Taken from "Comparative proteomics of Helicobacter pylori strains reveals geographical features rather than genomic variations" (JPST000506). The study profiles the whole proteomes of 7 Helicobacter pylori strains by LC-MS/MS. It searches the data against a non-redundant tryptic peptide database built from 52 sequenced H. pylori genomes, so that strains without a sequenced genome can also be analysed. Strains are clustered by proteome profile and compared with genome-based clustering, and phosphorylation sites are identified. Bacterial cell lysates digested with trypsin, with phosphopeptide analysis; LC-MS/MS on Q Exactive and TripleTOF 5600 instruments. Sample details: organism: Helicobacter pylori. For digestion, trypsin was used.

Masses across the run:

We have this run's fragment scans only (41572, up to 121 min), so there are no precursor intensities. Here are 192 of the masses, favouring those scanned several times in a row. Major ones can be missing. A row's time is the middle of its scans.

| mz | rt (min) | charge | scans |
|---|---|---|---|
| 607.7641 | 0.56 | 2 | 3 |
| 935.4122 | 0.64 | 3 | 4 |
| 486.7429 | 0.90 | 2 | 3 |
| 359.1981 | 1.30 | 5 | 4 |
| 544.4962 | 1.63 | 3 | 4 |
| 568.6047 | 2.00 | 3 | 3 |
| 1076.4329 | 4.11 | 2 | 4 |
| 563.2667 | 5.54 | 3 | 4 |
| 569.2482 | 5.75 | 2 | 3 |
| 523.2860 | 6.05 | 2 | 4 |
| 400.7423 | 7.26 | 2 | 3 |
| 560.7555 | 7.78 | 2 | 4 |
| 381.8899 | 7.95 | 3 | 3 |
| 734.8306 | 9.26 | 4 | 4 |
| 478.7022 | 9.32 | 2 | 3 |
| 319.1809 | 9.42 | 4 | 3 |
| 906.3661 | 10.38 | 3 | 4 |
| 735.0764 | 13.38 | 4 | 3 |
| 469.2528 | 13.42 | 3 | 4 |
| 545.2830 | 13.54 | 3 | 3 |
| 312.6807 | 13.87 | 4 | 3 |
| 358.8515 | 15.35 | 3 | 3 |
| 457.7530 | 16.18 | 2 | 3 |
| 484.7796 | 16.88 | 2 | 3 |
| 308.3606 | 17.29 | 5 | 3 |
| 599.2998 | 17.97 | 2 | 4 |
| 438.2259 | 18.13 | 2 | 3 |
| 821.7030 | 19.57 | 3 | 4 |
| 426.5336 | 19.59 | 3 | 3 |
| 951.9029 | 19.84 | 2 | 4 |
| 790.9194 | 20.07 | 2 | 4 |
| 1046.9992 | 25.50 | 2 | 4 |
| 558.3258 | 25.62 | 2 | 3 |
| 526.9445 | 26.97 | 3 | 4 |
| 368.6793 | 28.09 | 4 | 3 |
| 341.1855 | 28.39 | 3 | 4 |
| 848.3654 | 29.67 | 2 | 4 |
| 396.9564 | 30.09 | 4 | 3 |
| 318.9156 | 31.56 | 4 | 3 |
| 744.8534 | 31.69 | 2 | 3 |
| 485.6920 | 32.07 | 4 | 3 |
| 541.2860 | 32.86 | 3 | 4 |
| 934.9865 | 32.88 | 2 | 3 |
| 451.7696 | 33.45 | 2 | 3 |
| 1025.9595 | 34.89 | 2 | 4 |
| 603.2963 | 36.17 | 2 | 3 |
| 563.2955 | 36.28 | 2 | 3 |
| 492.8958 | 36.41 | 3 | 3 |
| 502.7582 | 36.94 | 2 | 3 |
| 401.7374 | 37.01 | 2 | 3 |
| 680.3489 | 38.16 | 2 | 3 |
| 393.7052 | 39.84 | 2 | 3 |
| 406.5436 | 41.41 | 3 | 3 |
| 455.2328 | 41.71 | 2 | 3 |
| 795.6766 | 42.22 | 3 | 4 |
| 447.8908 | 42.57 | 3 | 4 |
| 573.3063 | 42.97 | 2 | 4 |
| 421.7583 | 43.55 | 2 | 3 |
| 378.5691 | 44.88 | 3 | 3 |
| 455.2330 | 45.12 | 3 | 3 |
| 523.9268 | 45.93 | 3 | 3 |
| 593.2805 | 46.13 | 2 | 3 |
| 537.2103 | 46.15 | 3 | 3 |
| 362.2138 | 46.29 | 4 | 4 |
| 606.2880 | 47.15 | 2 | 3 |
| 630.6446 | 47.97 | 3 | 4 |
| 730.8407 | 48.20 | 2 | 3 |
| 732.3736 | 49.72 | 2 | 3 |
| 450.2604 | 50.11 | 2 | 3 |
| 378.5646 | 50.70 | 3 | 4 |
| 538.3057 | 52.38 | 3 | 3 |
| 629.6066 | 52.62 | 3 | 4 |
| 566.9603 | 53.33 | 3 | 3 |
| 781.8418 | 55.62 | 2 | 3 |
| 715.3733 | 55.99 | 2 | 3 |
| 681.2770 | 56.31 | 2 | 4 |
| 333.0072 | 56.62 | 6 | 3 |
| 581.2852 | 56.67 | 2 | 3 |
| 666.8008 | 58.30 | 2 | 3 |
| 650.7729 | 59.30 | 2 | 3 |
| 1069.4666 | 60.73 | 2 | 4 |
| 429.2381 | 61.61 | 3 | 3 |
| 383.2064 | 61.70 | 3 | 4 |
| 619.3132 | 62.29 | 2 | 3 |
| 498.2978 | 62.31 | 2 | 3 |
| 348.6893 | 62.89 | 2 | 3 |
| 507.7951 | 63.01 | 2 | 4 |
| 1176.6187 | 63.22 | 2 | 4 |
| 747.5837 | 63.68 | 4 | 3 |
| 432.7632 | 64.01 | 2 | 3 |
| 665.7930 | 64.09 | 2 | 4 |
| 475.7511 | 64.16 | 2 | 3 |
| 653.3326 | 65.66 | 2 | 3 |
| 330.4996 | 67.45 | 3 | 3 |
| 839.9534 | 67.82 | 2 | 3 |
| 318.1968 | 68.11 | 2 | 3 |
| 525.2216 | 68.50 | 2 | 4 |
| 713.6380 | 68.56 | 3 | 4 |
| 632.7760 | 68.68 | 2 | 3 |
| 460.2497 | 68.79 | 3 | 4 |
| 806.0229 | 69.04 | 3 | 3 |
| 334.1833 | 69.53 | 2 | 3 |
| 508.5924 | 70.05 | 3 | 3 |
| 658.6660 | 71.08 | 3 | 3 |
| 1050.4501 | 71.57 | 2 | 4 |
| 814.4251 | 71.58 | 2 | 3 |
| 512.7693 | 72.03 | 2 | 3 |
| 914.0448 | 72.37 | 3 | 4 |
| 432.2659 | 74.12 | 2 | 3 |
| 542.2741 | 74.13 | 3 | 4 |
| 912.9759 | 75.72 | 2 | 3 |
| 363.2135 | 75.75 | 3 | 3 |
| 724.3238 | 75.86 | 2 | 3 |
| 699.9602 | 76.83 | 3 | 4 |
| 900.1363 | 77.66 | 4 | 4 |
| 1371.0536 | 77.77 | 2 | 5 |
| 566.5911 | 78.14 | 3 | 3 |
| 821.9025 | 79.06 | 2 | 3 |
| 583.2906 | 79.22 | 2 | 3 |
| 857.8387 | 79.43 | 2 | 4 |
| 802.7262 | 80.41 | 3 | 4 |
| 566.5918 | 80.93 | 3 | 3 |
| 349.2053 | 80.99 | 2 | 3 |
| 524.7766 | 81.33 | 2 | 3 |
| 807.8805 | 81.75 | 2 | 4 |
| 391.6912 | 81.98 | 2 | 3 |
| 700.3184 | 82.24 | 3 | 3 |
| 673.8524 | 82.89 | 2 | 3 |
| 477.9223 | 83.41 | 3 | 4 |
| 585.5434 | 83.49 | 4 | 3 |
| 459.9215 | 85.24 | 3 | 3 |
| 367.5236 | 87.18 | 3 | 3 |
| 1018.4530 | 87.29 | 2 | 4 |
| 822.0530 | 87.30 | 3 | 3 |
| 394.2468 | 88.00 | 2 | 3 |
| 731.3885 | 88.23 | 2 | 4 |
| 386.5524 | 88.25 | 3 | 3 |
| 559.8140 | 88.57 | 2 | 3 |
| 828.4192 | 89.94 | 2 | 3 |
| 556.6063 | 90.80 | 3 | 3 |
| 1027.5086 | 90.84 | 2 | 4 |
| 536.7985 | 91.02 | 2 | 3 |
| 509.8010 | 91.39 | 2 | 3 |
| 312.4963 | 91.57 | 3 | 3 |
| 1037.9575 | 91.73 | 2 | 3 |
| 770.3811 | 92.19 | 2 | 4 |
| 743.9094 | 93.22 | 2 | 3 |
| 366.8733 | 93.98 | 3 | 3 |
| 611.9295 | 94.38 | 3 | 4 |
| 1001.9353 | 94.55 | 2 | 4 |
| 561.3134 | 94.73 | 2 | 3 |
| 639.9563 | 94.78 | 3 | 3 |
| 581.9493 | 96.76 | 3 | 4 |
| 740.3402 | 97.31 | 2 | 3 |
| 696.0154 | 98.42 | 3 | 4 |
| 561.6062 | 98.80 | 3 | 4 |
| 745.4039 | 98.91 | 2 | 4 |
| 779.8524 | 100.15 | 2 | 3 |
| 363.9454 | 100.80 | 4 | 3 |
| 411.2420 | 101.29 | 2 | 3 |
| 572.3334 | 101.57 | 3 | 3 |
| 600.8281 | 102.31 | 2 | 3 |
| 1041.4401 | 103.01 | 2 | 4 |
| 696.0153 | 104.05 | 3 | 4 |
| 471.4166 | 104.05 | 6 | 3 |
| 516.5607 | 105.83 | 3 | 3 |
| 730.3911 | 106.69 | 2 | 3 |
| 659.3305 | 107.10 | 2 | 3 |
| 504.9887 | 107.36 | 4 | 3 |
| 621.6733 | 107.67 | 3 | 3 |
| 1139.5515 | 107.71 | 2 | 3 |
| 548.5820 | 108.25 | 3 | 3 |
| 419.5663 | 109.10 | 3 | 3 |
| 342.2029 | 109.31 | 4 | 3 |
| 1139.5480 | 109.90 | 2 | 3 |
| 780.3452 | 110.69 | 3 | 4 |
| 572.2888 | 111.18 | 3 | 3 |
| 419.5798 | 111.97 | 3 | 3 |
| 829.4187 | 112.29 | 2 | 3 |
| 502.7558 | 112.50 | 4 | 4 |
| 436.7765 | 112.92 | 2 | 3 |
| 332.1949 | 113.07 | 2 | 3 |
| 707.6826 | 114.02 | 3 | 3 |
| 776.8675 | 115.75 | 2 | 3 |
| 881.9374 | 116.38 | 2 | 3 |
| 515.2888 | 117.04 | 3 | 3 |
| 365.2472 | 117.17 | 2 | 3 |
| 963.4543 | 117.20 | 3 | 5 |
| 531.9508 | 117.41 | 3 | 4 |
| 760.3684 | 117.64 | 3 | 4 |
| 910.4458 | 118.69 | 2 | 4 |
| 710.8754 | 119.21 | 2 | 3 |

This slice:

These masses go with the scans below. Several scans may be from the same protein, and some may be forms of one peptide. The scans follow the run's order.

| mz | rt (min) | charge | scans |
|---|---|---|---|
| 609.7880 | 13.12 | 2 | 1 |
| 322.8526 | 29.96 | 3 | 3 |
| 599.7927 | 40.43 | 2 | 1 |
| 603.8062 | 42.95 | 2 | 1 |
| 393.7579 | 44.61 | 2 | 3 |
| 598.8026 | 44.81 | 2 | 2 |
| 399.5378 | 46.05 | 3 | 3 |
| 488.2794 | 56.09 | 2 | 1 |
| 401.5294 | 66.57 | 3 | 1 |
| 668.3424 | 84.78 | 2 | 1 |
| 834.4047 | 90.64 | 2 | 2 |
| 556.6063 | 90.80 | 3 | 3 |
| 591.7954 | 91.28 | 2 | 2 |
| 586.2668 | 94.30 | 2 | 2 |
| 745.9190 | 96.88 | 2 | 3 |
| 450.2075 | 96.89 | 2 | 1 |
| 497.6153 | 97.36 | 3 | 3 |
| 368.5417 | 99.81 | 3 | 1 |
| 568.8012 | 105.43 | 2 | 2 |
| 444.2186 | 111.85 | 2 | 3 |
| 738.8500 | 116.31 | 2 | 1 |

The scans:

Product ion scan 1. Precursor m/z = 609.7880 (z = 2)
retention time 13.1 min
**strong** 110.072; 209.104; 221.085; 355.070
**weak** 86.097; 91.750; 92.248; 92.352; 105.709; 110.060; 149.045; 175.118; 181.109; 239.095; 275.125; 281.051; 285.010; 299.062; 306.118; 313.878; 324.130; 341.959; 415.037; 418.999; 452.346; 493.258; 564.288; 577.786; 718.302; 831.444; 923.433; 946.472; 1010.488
Annotation: y1 = 175.118, y4 = 493.258, y5 = 564.288, y9 = 1010.488, b2 = 209.104, b3 = 324.130, y8-CH4SO = 831.444, y9-CH4SO = 946.472, b3-H2O = 306.118, a2 = 181.109, precursor-CH4SO^2+ = 577.786, immonium L/I = 86.097, immonium H = 110.072
Candidates, best first: {"HADM(ox)AIAFGNR": "confident"}
Protein: 4-hydroxy-3-methylbut-2-en-1-yl diphosphate synthase (flavodoxin) (ispG, Q9ZLL0)

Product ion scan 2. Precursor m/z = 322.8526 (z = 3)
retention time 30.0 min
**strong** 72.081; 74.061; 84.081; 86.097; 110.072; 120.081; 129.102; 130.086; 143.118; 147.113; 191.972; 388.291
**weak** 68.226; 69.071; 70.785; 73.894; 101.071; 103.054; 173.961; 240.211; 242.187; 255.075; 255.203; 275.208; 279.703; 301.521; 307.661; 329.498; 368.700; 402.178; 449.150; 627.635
Annotation: none made
Candidates, best first: unassigned

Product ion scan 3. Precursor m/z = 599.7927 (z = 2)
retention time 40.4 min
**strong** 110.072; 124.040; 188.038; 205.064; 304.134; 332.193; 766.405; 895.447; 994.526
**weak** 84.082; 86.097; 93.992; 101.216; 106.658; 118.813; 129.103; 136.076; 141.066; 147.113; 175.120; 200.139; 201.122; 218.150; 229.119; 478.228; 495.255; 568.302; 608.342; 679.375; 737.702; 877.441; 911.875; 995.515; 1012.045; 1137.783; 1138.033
Annotation: y1 = 147.113, y2 = 218.150, y3 = 332.193, y4 = 495.255, y5 = 608.342, y6 = 679.375, y7 = 766.405, y8 = 895.447, y9 = 994.526, b2 = 205.064, b3 = 304.134, y1-H2O = 129.103, y2-H2O = 200.139, y2-NH3 = 201.122, y4-NH3 = 478.228, y8-H2O = 877.441, b2-CH4SO = 141.066, internal VE = 229.119, immonium K-NH3 = 84.082, immonium L/I = 86.097, immonium Y = 136.076
Candidates, best first: {"GM(ox)VESALYNAK": "confident"}
Protein: 4-hydroxy-3-methylbut-2-en-1-yl diphosphate synthase (flavodoxin) (ispG, Q9ZLL0)

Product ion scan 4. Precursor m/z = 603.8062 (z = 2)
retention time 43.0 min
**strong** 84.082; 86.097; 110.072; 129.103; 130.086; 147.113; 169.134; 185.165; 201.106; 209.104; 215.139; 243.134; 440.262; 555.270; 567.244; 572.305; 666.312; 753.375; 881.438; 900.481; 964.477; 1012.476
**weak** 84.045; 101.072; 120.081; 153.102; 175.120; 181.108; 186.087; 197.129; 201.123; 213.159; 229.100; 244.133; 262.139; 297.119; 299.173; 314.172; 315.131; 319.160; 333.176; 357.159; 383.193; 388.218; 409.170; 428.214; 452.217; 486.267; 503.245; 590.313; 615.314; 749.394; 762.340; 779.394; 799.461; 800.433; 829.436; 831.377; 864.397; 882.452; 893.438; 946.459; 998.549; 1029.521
Annotation: y1 = 147.113, y4 = 452.217, y5 = 567.244, y6 = 666.312, y7 = 779.394, y8 = 893.438, y9 = 964.477, b2 = 243.134, b3 = 314.172, b4 = 428.214, y1-H2O = 129.103, y1-NH3 = 130.086, y4-CH4SO = 388.218, y5-CH4SO = 503.245, y8-CH4SO = 829.436, y9-CH4SO = 900.481, y9-H2O = 946.459, y10-CH4SO = 1029.521, a2 = 215.139, internal LV-CO = 185.165, internal AN = 186.087, internal LV = 213.159, internal EAN-H2O = 297.119, internal ANL = 299.173, internal EAN = 315.131, immonium E-H2O = 84.045, immonium K-NH3 = 84.082, immonium L/I = 86.097
Candidates, best first: {"IEANLVDM(ox)ASK": "confident"}
Protein: 4-hydroxy-3-methylbut-2-en-1-yl diphosphate synthase (flavodoxin) (ispG, Q9ZLL0)
Probable co-eluting peptide: VPMQYTVAGDK (2+, m/z 604.80): b2 = 197.129, y2 = 262.139, y3 = 319.160, y6 = 590.313, y7 = 753.375, y8 = 881.438, y9 = 1012.476

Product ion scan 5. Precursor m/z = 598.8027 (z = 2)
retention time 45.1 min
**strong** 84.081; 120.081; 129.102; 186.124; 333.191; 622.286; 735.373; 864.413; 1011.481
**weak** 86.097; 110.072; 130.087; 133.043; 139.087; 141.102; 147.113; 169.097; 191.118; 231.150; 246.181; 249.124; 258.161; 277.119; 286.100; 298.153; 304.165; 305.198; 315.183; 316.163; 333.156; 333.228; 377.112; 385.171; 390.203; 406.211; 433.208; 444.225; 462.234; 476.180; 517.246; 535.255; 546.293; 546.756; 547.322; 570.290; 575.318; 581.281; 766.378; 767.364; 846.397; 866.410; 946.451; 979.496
Annotation: y1 = 147.113, y2 = 246.181, y3 = 406.211, y4 = 535.255, y5 = 622.286, y6 = 735.373, y7 = 864.413, y8 = 1011.481, y9^2+ = 570.290, b2 = 186.124, b3 = 333.191, b4 = 462.234, b5 = 575.318, y1-H2O = 129.102, y1-NH3 = 130.087, y4-H2O = 517.246, y7-H2O = 846.397, b2-NH3 = 169.097, b3-H2O = 315.183, b3-NH3 = 316.163, b4-H2O = 444.225, a3 = 305.198, a5 = 547.322, internal FE-CO = 249.124, internal FE = 277.119, internal SEC(cam) = 377.112, internal FEI = 390.203, internal SEC(cam)V = 476.180, immonium K-NH3 = 84.081, immonium L/I = 86.097, immonium F = 120.081, immonium C(cam) = 133.043
Candidates, best first: {"GKFEISEC(cam)VK": "confident"}
Protein: Chaperone protein HtpG (htpG, P56116)

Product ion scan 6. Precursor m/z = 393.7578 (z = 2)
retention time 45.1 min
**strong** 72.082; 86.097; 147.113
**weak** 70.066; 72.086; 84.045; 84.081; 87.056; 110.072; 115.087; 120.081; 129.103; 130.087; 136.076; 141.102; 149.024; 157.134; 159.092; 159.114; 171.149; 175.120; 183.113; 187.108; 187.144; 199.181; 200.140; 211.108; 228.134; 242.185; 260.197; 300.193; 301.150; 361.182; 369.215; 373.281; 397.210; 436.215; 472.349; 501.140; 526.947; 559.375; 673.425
Annotation: y1 = 147.113, y2 = 260.197, y3 = 373.281, y4 = 472.349, y6 = 673.425, b2 = 228.134, y1-H2O = 129.103, y1-NH3 = 130.087, y2-H2O = 242.185, b2-NH3 = 211.108, b4-NH3 = 397.210, a2 = 200.140, internal SV-CO = 159.114, internal SV = 187.108, internal SVL = 300.193, internal NSV = 301.150, immonium V = 72.082, immonium K-NH3 = 84.081, immonium L/I = 86.097, immonium N = 87.056
Candidates, best first: {"LNSVLLK": "confident"}
Protein: Chaperone protein HtpG (htpG, P56116)

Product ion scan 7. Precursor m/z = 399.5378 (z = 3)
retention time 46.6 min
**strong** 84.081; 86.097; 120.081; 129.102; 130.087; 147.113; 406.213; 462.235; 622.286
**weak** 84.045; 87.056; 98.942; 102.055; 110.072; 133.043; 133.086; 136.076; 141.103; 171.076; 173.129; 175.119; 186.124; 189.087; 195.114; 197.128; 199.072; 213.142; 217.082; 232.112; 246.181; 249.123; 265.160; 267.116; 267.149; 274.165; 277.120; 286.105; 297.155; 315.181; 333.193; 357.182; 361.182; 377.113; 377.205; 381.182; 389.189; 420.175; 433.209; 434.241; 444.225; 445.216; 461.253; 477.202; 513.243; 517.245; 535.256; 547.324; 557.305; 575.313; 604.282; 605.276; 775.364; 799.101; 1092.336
Same neutral mass as scan 5, in a different charge state. The peaks in common include scan 5's b2, b3, b4, y1, y2, y3, y4 and y5.
Annotation: y1 = 147.113, y2 = 246.181, y3 = 406.213, y4 = 535.256, y5 = 622.286, b2 = 186.124, b3 = 333.193, b4 = 462.235, y1-H2O = 129.102, y1-NH3 = 130.087, y3-NH3 = 389.189, y4-H2O = 517.245, y5-H2O = 604.282, b3-H2O = 315.181, b4-H2O = 444.225, b5-H2O = 557.305, a4 = 434.241, internal SE-CO = 189.087, internal SE-H2O = 199.072, internal SE = 217.082, internal FE-CO = 249.123, internal FE = 277.120, internal SEC(cam) = 377.113, immonium E-H2O = 84.045, immonium K-NH3 = 84.081, immonium L/I = 86.097, immonium E = 102.055, immonium F = 120.081, immonium C(cam) = 133.043
Candidates, best first: {"GKFEISEC(cam)VK": "confident"}
Protein: Chaperone protein HtpG (htpG, P56116)

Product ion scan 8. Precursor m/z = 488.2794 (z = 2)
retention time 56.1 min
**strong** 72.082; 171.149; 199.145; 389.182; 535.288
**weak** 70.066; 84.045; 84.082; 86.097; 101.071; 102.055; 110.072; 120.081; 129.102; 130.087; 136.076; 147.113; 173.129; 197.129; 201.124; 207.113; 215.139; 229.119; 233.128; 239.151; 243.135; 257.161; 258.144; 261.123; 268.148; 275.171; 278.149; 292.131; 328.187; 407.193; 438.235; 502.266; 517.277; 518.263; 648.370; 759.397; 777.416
Annotation: y1 = 147.113, y2 = 275.171, y3 = 438.235, y4 = 535.288, y4^2+ = 268.148, y5 = 648.370, y6 = 777.416, b2 = 199.145, b3 = 328.187, y1-H2O = 129.102, y1-NH3 = 130.087, y2-H2O = 257.161, y2-NH3 = 258.144, y4-H2O = 517.277, y4-NH3 = 518.263, a2 = 171.149, internal VE-CO = 201.124, internal EI-CO = 215.139, internal VE = 229.119, internal PY-CO = 233.128, internal EI = 243.135, internal PY = 261.123, internal YQ = 292.131, internal PYQ = 389.182, internal IPYQ = 502.266, immonium P = 70.066, immonium V = 72.082, immonium E-H2O = 84.045, immonium K-NH3 = 84.082, immonium L/I = 86.097, immonium Q = 101.071, immonium E = 102.055, immonium Y = 136.076
Candidates, best first: {"VVEIPYQK": "confident"}
Protein: S-adenosyl-l-methionine hydroxide adenosyltransferase family protein (HG562_03390, A0AAE7P6L8)

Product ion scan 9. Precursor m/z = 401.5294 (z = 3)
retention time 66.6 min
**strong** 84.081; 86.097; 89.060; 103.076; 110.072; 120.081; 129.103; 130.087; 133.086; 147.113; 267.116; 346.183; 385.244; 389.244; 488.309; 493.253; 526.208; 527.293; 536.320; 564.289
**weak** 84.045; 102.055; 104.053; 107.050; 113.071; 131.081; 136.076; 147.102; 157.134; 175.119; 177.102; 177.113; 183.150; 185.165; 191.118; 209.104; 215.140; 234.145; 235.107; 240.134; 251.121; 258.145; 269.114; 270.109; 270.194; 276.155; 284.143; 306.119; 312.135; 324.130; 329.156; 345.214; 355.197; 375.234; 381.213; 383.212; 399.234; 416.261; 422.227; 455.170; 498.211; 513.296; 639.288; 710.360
Against scan 1, the neutral mass is about 16.00 Da lighter. The peaks in common include that scan's b2, b3, y1, y4 and y5.
Annotation: y1 = 175.119, y3 = 346.183, y4 = 493.253, y5 = 564.289, b2 = 209.104, b3 = 324.130, b4 = 455.170, b5 = 526.208, b6 = 639.288, y3-NH3 = 329.156, b3-H2O = 306.119, a5 = 498.211, immonium L/I = 86.097, immonium M = 104.053, immonium H = 110.072, immonium F = 120.081
Candidates, best first: {"HADMAIAFGNR": "confident"}
Protein: 4-hydroxy-3-methylbut-2-en-1-yl diphosphate synthase (flavodoxin) (ispG, Q9ZLL0)

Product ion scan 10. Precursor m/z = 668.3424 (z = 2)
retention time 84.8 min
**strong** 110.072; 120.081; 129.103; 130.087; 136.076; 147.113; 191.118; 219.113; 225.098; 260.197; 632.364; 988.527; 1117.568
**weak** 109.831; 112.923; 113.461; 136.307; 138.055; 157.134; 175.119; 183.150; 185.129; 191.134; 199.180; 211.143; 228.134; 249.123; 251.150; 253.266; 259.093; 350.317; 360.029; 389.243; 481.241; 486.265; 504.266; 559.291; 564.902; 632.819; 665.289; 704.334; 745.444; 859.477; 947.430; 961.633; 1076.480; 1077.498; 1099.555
Annotation: y1 = 147.113, y2 = 260.197, y3 = 389.243, y4 = 504.266, y5 = 632.364, y6 = 745.444, y7 = 859.477, y8 = 988.527, y9 = 1117.568, y9^2+ = 559.291, y10^2+ = 632.819, b2 = 219.113, b6 = 704.334, b8 = 947.430, b9 = 1076.480, y1-H2O = 129.103, y1-NH3 = 130.087, y4-H2O = 486.265, y9-H2O = 1099.555, a2 = 191.118, internal NL = 228.134, internal EE = 259.093, immonium F = 120.081
Candidates, best first: {"AFEENLKDEIK": "confident"}
Protein: Chaperone protein HtpG (htpG, P56116)

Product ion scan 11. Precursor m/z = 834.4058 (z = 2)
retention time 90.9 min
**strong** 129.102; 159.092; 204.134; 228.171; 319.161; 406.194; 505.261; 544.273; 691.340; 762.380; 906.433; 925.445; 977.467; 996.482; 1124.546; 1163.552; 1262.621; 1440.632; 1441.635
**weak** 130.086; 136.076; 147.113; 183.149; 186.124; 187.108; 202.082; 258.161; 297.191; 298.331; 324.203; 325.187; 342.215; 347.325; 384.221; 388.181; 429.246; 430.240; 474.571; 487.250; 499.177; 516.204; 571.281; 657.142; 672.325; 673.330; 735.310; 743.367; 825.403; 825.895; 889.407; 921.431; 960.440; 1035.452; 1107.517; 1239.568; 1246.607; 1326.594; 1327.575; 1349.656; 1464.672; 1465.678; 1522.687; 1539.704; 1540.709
Annotation: y1 = 147.113, y2 = 204.134, y3 = 319.161, y4 = 406.194, y5 = 505.261, y6 = 691.340, y7 = 762.380, y8 = 925.445, y9 = 996.482, y10 = 1124.546, y11 = 1239.568, y12 = 1326.594, y13 = 1440.632, y14 = 1539.704, b2 = 228.171, b3 = 342.215, b4 = 429.246, b5 = 544.273, b6 = 672.325, b7 = 743.367, b8 = 906.433, b9 = 977.467, b10 = 1163.552, b11 = 1262.621, b12 = 1349.656, b13 = 1464.672, y1-H2O = 129.102, y1-NH3 = 130.086, y2-H2O = 186.124, y2-NH3 = 187.108, y4-H2O = 388.181, y5-H2O = 487.250, y6-H2O = 673.330, y10-NH3 = 1107.517, y14-NH3 = 1522.687, b3-H2O = 324.203, b3-NH3 = 325.187, b8-NH3 = 889.407, b9-NH3 = 960.440, precursor-H2O^2+ = 825.403, precursor-NH3^2+ = 825.895, internal NS = 202.082, immonium Y = 136.076, immonium W = 159.092, y13 13C = 1441.635
Candidates, best first: {"KVNSDQAYAWVSDGK": "confident"}
Protein: Chaperone protein HtpG (htpG, P56116)

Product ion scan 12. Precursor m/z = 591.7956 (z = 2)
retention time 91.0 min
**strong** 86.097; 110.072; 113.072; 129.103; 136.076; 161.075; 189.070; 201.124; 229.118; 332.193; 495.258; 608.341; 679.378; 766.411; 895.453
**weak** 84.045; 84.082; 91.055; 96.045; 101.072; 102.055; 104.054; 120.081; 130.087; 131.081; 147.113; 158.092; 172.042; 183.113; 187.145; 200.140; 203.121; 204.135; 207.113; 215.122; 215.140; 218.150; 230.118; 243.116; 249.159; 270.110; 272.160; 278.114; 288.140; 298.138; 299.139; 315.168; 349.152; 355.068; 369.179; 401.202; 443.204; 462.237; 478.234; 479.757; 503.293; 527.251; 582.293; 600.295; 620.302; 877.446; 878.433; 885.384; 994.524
Compared with scan 3, the neutral mass is about 15.99 Da lighter. Shared peaks include scan 3's y2, y3, y4, y5, y6, y7, y8 and y9. Moved by the same mass: scan 3's b2 to 189.070, b3 to 288.140.
Annotation: y1 = 147.113, y2 = 218.150, y3 = 332.193, y4 = 495.258, y5 = 608.341, y6 = 679.378, y7 = 766.411, y8 = 895.453, y9 = 994.524, b2 = 189.070, b3 = 288.140, y1-H2O = 129.103, y1-NH3 = 130.087, y2-H2O = 200.140, y2-NH3 = 201.124, y3-NH3 = 315.168, y4-NH3 = 478.234, y8-H2O = 877.446, y8-NH3 = 878.433, a2 = 161.075, internal VE = 229.118, internal SAL = 272.160, internal YN = 278.114, internal YNA = 349.152, internal ESAL = 401.202, internal ALYN = 462.237, immonium E-H2O = 84.045, immonium K-NH3 = 84.082, immonium L/I = 86.097, immonium E = 102.055, immonium M = 104.054, immonium Y = 136.076
Candidates, best first: {"GMVESALYNAK": "confident"}
Protein: 4-hydroxy-3-methylbut-2-en-1-yl diphosphate synthase (flavodoxin) (ispG, Q9ZLL0)

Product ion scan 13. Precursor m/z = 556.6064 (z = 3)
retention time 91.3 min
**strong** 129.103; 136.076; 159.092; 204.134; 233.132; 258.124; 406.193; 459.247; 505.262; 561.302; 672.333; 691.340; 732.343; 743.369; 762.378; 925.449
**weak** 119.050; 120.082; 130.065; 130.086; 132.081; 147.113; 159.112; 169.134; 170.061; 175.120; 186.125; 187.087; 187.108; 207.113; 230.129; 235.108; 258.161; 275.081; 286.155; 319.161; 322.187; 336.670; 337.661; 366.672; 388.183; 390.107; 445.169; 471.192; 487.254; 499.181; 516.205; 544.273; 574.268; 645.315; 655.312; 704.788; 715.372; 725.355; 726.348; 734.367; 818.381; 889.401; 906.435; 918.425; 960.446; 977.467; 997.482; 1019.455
Same neutral mass as scan 11, in a different charge state and at about the same time. Recurring here: that scan's y1, y2, y3, y4, y5, y6, y7 and y8.
Annotation: y1 = 147.113, y2 = 204.134, y3 = 319.161, y4 = 406.193, y5 = 505.262, y6 = 691.340, y7 = 762.378, y8 = 925.449, b5 = 544.273, b6 = 672.333, b6^2+ = 336.670, b7 = 743.369, b8 = 906.435, b9 = 977.467, y1-H2O = 129.103, y1-NH3 = 130.086, y2-H2O = 186.125, y2-NH3 = 187.108, y4-H2O = 388.183, y5-H2O = 487.254, y6-NH3^2+ = 337.661, b6-NH3 = 655.312, b7-H2O = 725.355, b7-NH3 = 726.348, b8-NH3 = 889.401, b9-NH3 = 960.446, a7 = 715.372, internal AY-CO = 207.113, internal AW-CO = 230.129, internal AY = 235.108, internal AW = 258.124, internal WV-CO = 258.161, internal WV = 286.155, internal NSDQ = 445.169, immonium Y = 136.076, immonium W = 159.092
Candidates, best first: {"KVNSDQAYAWVSDGK": "confident"}
Protein: Chaperone protein HtpG (htpG, P56116)
Probable co-eluting peptide: M(ox)IC(cam)NDTWSADHFR (3+, m/z 556.90): y1 = 175.120, y2 = 322.187, y3 = 459.247, y5 = 645.315, y6 = 732.343, y7 = 918.425

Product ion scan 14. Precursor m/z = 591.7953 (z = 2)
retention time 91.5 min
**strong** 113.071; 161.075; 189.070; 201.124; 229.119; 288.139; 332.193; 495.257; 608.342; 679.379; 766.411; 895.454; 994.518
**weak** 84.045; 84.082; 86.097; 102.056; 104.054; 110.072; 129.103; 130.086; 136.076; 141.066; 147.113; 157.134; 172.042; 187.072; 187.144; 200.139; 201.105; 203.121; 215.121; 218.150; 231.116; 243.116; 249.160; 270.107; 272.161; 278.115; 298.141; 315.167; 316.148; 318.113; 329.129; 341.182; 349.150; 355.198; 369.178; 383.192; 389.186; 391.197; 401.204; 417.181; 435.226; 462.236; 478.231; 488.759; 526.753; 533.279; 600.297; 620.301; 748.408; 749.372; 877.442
The same precursor as scan 12. Shared peaks include scan 12's y2, y3, y4, y5, y6, y7, y8 and y9.
Annotation: y1 = 147.113, y2 = 218.150, y3 = 332.193, y4 = 495.257, y5 = 608.342, y6 = 679.379, y7 = 766.411, y8 = 895.454, y9 = 994.518, b2 = 189.070, b3 = 288.139, b4 = 417.181, y1-H2O = 129.103, y1-NH3 = 130.086, y2-H2O = 200.139, y2-NH3 = 201.124, y3-NH3 = 315.167, y4-NH3 = 478.231, y7-H2O = 748.408, y8-H2O = 877.442, y9-H2O^2+ = 488.759, a2 = 161.075, a4 = 389.186, internal MV-CO = 203.121, internal VE = 229.119, internal MV = 231.116, internal SAL = 272.161, internal YN = 278.115, internal VES-H2O = 298.141, internal VES = 316.148, internal YNA = 349.150, internal LYN = 391.197, internal ESAL = 401.204, internal SALY = 435.226, internal ALYN = 462.236, immonium E-H2O = 84.045, immonium K-NH3 = 84.082, immonium L/I = 86.097, immonium E = 102.056, immonium M = 104.054, immonium Y = 136.076
Candidates, best first: {"GMVESALYNAK": "confident"}
Protein: 4-hydroxy-3-methylbut-2-en-1-yl diphosphate synthase (flavodoxin) (ispG, Q9ZLL0)

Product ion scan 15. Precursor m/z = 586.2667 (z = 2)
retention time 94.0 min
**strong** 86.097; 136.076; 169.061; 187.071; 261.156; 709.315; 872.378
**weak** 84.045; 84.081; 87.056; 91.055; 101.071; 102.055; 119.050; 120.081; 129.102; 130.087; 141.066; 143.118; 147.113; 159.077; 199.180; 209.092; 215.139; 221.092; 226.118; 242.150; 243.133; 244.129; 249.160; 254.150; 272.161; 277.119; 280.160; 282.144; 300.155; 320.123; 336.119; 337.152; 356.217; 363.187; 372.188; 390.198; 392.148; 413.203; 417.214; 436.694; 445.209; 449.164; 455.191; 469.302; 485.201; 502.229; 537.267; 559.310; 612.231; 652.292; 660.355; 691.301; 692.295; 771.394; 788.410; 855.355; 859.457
Annotation: y1 = 147.113, y2 = 261.156, y3 = 390.198, y4 = 537.267, y5 = 652.292, y6 = 709.315, y7 = 872.378, y7^2+ = 436.694, b2 = 187.071, b3 = 300.155, y1-H2O = 129.102, y1-NH3 = 130.087, y2-NH3 = 244.129, y3-H2O = 372.188, y6-H2O = 691.301, y6-NH3 = 692.295, y7-NH3 = 855.355, b2-H2O = 169.061, b3-H2O = 282.144, b4-H2O = 445.209, b5-H2O = 502.229, a1 = 102.055, a2 = 159.077, a3 = 272.161, internal YG = 221.092, internal FE = 277.119, internal GDF = 320.123, internal YGD = 336.119, internal DFE = 392.148, internal GDFE = 449.164, immonium E-H2O = 84.045, immonium K-NH3 = 84.081, immonium L/I = 86.097, immonium N = 87.056, immonium F = 120.081, immonium Y = 136.076
Candidates, best first: {"EGLYGDFENK": "confident"}
Protein: Chaperone protein HtpG (htpG, P56116)
Probable co-eluting peptide: IEIIQTSNAQTPVTDK (3+, m/z 586.65): b2 = 243.133, b3 = 356.217, y3 = 363.187, b4 = 469.302, y5 = 559.310, y6 = 660.355, y7 = 788.410, y8 = 859.457

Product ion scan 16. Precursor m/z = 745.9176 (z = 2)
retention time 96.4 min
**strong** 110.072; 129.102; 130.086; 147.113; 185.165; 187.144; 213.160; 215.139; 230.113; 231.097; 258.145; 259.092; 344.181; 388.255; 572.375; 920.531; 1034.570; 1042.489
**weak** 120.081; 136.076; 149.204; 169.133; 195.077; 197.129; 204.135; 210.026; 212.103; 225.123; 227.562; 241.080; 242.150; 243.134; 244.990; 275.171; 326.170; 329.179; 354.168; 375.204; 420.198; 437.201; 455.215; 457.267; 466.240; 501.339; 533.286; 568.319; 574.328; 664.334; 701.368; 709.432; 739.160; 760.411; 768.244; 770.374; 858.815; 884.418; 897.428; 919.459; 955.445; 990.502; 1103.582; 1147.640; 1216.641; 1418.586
Annotation: y1 = 147.113, y2 = 275.171, y3 = 388.255, y4 = 501.339, y5 = 572.375, y6 = 709.432, y8 = 920.531, y9 = 1034.570, y10^2+ = 574.328, b2 = 215.139, b3 = 344.181, b4 = 457.267, b8 = 919.459, b9 = 990.502, b10 = 1103.582, y1-H2O = 129.102, y1-NH3 = 130.086, y2-NH3 = 258.145, b2-H2O = 197.129, b3-H2O = 326.170, a2 = 187.144, internal NP = 212.103, internal LE-H2O = 225.123, internal LQ = 242.150, internal LE = 243.134, internal PNHA = 420.198, internal PNHAI = 533.286, immonium H = 110.072
Candidates, best first: {"TLELNPNHAILQK": "confident"}
Protein: Chaperone protein HtpG (htpG, P56116)

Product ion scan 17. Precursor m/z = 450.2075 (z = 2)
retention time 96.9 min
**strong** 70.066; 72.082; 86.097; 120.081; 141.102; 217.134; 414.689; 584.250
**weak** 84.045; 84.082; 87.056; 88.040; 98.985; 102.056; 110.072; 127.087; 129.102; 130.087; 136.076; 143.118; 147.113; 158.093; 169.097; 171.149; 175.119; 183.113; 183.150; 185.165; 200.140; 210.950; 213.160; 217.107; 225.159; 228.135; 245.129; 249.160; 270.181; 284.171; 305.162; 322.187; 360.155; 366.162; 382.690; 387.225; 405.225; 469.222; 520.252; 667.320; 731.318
Annotation: y1 = 175.119, y2 = 322.187, y3 = 469.222, y4 = 584.250, y5 = 731.318, y5^2+ = 366.162, y6^2+ = 414.689, b2 = 169.097, y1-NH3 = 158.093, y2-NH3 = 305.162, y3-CH4SO = 405.225, y4-CH4SO = 520.252, y5-CH4SO = 667.320, y6-CH4SO^2+ = 382.690, a2 = 141.102, internal PF-CO = 217.134, internal PF = 245.129, internal PFD = 360.155, immonium P = 70.066, immonium D = 88.040, immonium F = 120.081
Candidates, best first: {"APFDM(ox)FR": "confident"}
Protein: Chaperone protein HtpG (htpG, P56116)

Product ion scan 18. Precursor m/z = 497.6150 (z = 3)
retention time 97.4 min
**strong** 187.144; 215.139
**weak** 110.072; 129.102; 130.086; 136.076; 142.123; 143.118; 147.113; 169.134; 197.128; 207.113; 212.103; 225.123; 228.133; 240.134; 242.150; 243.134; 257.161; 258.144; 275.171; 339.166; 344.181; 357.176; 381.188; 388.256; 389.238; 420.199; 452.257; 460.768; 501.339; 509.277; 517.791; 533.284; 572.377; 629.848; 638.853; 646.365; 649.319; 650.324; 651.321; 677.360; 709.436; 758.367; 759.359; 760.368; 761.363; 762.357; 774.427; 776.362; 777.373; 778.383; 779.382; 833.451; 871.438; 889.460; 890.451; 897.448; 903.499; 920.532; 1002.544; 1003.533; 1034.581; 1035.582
Same neutral mass as scan 16, in a different charge state. The peaks in common include scan 16's y1, y2, y3, y4, y5, y6, y8 and y9.
Annotation: y1 = 147.113, y2 = 275.171, y3 = 388.256, y4 = 501.339, y5 = 572.377, y6 = 709.436, y8 = 920.532, y8^2+ = 460.768, y9 = 1034.581, y9^2+ = 517.791, y11^2+ = 638.853, b2 = 215.139, b3 = 344.181, y1-H2O = 129.102, y1-NH3 = 130.086, y2-H2O = 257.161, y2-NH3 = 258.144, y8-NH3 = 903.499, y8-NH3^2+ = 452.257, y9-NH3^2+ = 509.277, y11-H2O^2+ = 629.848, b2-H2O = 197.128, a2 = 187.144, internal NP = 212.103, internal LE-H2O = 225.123, internal LN = 228.133, internal LQ = 242.150, internal LE = 243.134, internal ELN-H2O = 339.166, internal ELN = 357.176, internal PNHA = 420.199, internal PNHAI = 533.284, internal PNHAIL = 646.365, immonium H = 110.072, y9 13C = 1035.582
Candidates, best first: {"TLELNPNHAILQK": "confident"}
Protein: Chaperone protein HtpG (htpG, P56116)

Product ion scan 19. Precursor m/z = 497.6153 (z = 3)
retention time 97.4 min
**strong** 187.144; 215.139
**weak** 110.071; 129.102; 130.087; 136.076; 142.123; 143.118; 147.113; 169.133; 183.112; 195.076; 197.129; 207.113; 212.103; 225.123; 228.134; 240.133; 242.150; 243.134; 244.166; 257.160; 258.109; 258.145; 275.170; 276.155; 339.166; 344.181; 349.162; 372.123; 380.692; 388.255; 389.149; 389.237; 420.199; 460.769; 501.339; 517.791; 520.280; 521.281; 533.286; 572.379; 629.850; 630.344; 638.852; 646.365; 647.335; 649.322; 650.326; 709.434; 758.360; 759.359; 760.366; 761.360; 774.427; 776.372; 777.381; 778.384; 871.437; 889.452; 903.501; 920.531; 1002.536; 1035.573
The same precursor as scan 18 and at about the same time. Recurring here: scan 18's y3, y4, y5, y6, y8, y8^2+, y9^2+ and y11^2+.
Annotation: y1 = 147.113, y2 = 275.170, y3 = 388.255, y4 = 501.339, y5 = 572.379, y6 = 709.434, y8 = 920.531, y8^2+ = 460.769, y9^2+ = 517.791, y11^2+ = 638.852, b2 = 215.139, b3 = 344.181, y1-H2O = 129.102, y1-NH3 = 130.087, y2-H2O = 257.160, y2-NH3 = 258.145, y8-NH3 = 903.501, y11-H2O^2+ = 629.850, y11-NH3^2+ = 630.344, b2-H2O = 197.129, a2 = 187.144, internal NP = 212.103, internal LE-H2O = 225.123, internal LN = 228.134, internal LQ = 242.150, internal LE = 243.134, internal PNH = 349.162, internal PNHA = 420.199, internal PNHAI = 533.286, internal PNHAIL = 646.365, immonium H = 110.071
Candidates, best first: {"TLELNPNHAILQK": "confident"}
Protein: Chaperone protein HtpG (htpG, P56116)
Probable co-eluting peptide: TLQEMLEK (2+, m/z 496.26): y2 = 276.155, y3 = 389.237, y4 = 520.280, y5 = 649.322, y6 = 777.381

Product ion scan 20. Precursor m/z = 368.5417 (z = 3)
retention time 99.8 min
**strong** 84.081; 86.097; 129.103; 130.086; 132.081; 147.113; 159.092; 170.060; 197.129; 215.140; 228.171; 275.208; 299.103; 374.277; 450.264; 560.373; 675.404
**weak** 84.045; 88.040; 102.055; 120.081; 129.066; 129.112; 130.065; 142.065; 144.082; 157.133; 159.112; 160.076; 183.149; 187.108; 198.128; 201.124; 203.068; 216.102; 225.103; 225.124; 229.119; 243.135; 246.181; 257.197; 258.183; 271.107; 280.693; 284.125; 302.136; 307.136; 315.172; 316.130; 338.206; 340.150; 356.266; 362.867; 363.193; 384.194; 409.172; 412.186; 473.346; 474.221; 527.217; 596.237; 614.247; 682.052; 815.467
Annotation: y1 = 147.113, y2 = 275.208, y3 = 374.277, y4 = 473.346, y5 = 560.373, y5^2+ = 280.693, y6 = 675.404, y6^2+ = 338.206, b2 = 316.130, y1-H2O = 129.103, y1-NH3 = 130.086, y2-H2O = 257.197, y2-NH3 = 258.183, y3-H2O = 356.266, y8-H2O^2+ = 450.264, precursor-NH3^3+ = 362.867, internal SV-CO = 159.112, internal SV = 187.108, internal ID-CO = 201.124, internal DS = 203.068, internal EI-CO = 215.140, internal EI-H2O = 225.124, internal VK = 228.171, internal ID = 229.119, internal EI = 243.135, internal DSV-H2O = 284.125, internal DSV = 302.136, immonium E-H2O = 84.045, immonium K-NH3 = 84.081, immonium L/I = 86.097, immonium D = 88.040, immonium E = 102.055, immonium W = 159.092
Candidates, best first: {"WEIDSVVKK": "confident"}
Protein: Chaperone protein HtpG (htpG, P56116)

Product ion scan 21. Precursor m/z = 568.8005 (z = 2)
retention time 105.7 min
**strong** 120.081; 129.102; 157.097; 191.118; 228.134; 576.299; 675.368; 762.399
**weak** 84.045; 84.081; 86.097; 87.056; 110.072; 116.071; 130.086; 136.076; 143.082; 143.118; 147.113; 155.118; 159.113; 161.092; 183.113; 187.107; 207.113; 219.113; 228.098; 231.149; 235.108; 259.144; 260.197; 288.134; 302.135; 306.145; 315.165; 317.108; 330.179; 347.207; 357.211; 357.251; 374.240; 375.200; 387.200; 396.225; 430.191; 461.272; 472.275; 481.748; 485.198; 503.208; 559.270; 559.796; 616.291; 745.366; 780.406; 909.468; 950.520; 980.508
Annotation: y1 = 147.113, y2 = 260.197, y3 = 374.240, y4 = 461.272, y5 = 576.299, y6 = 675.368, y7 = 762.399, y8 = 909.468, y9 = 980.508, b2 = 157.097, b3 = 228.134, b4 = 375.200, y1-NH3 = 130.086, y3-NH3 = 357.211, y5-NH3 = 559.270, y7-NH3 = 745.366, y9-H2O^2+ = 481.748, a2 = 129.102, a4 = 347.207, precursor-H2O^2+ = 559.796, internal SV-CO = 159.113, internal SV = 187.107, internal AF-CO = 191.118, internal FS-CO = 207.113, internal AF = 219.113, internal FS = 235.108, internal AFS-H2O = 288.134, internal SVD = 302.135, internal AFS = 306.145, internal SNL = 315.165, internal DSN = 317.108, internal DSNL = 430.191, immonium K-NH3 = 84.081, immonium L/I = 86.097, immonium N = 87.056, immonium F = 120.081
Candidates, best first: {"GVAFSVDSNLK": "confident"}
Protein: S-adenosyl-l-methionine hydroxide adenosyltransferase family protein (HG562_03390, A0AAE7P6L8)

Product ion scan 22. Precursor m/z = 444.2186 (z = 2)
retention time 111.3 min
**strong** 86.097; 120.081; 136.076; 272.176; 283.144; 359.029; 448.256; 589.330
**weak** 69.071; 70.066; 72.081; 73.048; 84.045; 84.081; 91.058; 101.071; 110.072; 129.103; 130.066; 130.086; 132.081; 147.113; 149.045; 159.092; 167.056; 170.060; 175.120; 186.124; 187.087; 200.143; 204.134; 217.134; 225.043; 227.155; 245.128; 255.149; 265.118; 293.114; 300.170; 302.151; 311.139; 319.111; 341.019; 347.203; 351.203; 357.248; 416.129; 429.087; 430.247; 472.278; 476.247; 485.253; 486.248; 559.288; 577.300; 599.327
Annotation: y1 = 147.113, y2 = 204.134, y3 = 351.203, y4 = 448.256, y5 = 577.300, b2 = 311.139, y1-H2O = 129.103, y1-NH3 = 130.086, y2-H2O = 186.124, y4-H2O = 430.247, y5-H2O = 559.288, a2 = 283.144, internal PF-CO = 217.134, internal PF = 245.128, internal YE-CO = 265.118, internal YE = 293.114, internal PFG = 302.151, immonium P = 70.066, immonium E-H2O = 84.045, immonium K-NH3 = 84.081, immonium F = 120.081, immonium Y = 136.076
Candidates, best first: {"FYEPFGK": "confident"}
Protein: Chaperone protein HtpG (htpG, P56116)

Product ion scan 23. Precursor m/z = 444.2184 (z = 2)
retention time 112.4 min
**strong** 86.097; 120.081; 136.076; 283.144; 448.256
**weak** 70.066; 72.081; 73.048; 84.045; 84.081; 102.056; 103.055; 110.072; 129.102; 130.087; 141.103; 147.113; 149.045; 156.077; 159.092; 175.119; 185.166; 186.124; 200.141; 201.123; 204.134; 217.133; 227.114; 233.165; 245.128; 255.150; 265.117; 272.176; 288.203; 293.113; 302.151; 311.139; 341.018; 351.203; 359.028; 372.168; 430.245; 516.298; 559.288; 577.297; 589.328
Same precursor as scan 22. Shared peaks include scan 22's b2, y1, y2, y3, y4 and y5.
Annotation: y1 = 147.113, y2 = 204.134, y3 = 351.203, y4 = 448.256, y5 = 577.297, b2 = 311.139, y1-H2O = 129.102, y1-NH3 = 130.087, y2-H2O = 186.124, y4-H2O = 430.245, y5-H2O = 559.288, a2 = 283.144, internal PF-CO = 217.133, internal PF = 245.128, internal YE-CO = 265.117, internal YE = 293.113, internal PFG = 302.151, immonium P = 70.066, immonium E-H2O = 84.045, immonium K-NH3 = 84.081, immonium E = 102.056, immonium F = 120.081, immonium Y = 136.076
Candidates, best first: {"FYEPFGK": "confident"}
Protein: Chaperone protein HtpG (htpG, P56116)

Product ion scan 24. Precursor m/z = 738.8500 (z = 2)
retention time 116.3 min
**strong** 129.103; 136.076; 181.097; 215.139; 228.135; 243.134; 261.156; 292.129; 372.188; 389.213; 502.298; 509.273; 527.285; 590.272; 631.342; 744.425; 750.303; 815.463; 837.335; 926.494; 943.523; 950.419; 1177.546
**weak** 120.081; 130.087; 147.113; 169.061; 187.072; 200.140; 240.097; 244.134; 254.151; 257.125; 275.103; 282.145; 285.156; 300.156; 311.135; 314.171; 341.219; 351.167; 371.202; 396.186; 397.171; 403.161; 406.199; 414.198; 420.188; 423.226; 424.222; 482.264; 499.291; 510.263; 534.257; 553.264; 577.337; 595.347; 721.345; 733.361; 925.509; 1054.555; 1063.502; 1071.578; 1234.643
Annotation: y5 = 590.272, y6 = 750.303, y7 = 837.335, y8 = 950.419, y9 = 1063.502, y10 = 1177.546, b2 = 187.072, b3 = 300.156, b4 = 414.198, b5 = 527.285, b2-H2O = 169.061, b3-H2O = 282.145, b4-H2O = 396.186, b4-NH3 = 397.171, b5-H2O = 509.273, a5 = 499.291, internal GIN = 285.156, internal INL = 341.219
Candidates, best first: {"EGINLISC(cam)PTC(cam)GR": "confident"}
Protein: a variant or close relative of 4-hydroxy-3-methylbut-2-en-1-yl diphosphate synthase (flavodoxin) (ispG, Q9ZLL0)
Probable co-eluting peptide: LEYQQALEIQNK (2+, m/z 738.89): y1 = 147.113, b2 = 243.134, y2 = 261.156, y3 = 389.213, b3 = 406.199, y4 = 502.298, b4 = 534.257, y5 = 631.342, y6 = 744.425, y7 = 815.463, y8 = 943.523, y9 = 1071.578, y10 = 1234.643

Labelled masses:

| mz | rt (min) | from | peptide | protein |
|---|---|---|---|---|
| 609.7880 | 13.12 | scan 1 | HADM(ox)AIAFGNR | ispG |
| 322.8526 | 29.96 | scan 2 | not assigned | - |
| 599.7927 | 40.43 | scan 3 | GM(ox)VESALYNAK | ispG |
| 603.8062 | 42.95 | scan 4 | IEANLVDM(ox)ASK | ispG |
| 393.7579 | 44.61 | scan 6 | LNSVLLK | htpG |
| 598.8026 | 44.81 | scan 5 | GKFEISEC(cam)VK | htpG |
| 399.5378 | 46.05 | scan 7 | GKFEISEC(cam)VK | htpG |
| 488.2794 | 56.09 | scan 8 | VVEIPYQK | S-adenosyl-l-methionine hydroxide adenosyltransferase family protein (A0AAE7P6L8) |
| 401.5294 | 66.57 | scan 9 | HADMAIAFGNR | ispG |
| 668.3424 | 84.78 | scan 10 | AFEENLKDEIK | htpG |
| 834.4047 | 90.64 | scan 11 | KVNSDQAYAWVSDGK | htpG |
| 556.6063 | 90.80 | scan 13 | KVNSDQAYAWVSDGK | htpG |
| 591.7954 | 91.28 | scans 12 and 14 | GMVESALYNAK | ispG |
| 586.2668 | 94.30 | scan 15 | EGLYGDFENK | htpG |
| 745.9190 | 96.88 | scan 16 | TLELNPNHAILQK | htpG |
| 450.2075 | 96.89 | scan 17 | APFDM(ox)FR | htpG |
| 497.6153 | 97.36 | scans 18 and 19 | TLELNPNHAILQK | htpG |
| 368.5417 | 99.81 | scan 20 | WEIDSVVKK | htpG |
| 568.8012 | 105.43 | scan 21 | GVAFSVDSNLK | S-adenosyl-l-methionine hydroxide adenosyltransferase family protein (A0AAE7P6L8) |
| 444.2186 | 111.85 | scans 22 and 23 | FYEPFGK | htpG |
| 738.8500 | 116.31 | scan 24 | EGINLISC(cam)PTC(cam)GR | a variant or close relative of ispG |

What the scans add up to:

- Scans 1, 3, 4, 9, 12, 14 and 24: 4 peptides of 4-hydroxy-3-methylbut-2-en-1-yl diphosphate synthase (flavodoxin) (ispG, Q9ZLL0) or of its close relatives.
- Scans 5, 6, 7, 10, 11, 13, 15, 16, 17, 18, 19, 20, 22 and 23: 9 peptides of Chaperone protein HtpG (htpG, P56116). These scans cover residues 142-166, 188-196, 289-295, 378-384, 388-397, 512-522, 562-574 and 613-619 of its 621 residues.
- Scans 8 and 21: 2 peptides of S-adenosyl-l-methionine hydroxide adenosyltransferase family protein (HG562_03390, A0AAE7P6L8). These scans cover residues 43-53 and 181-188 of its 300 residues.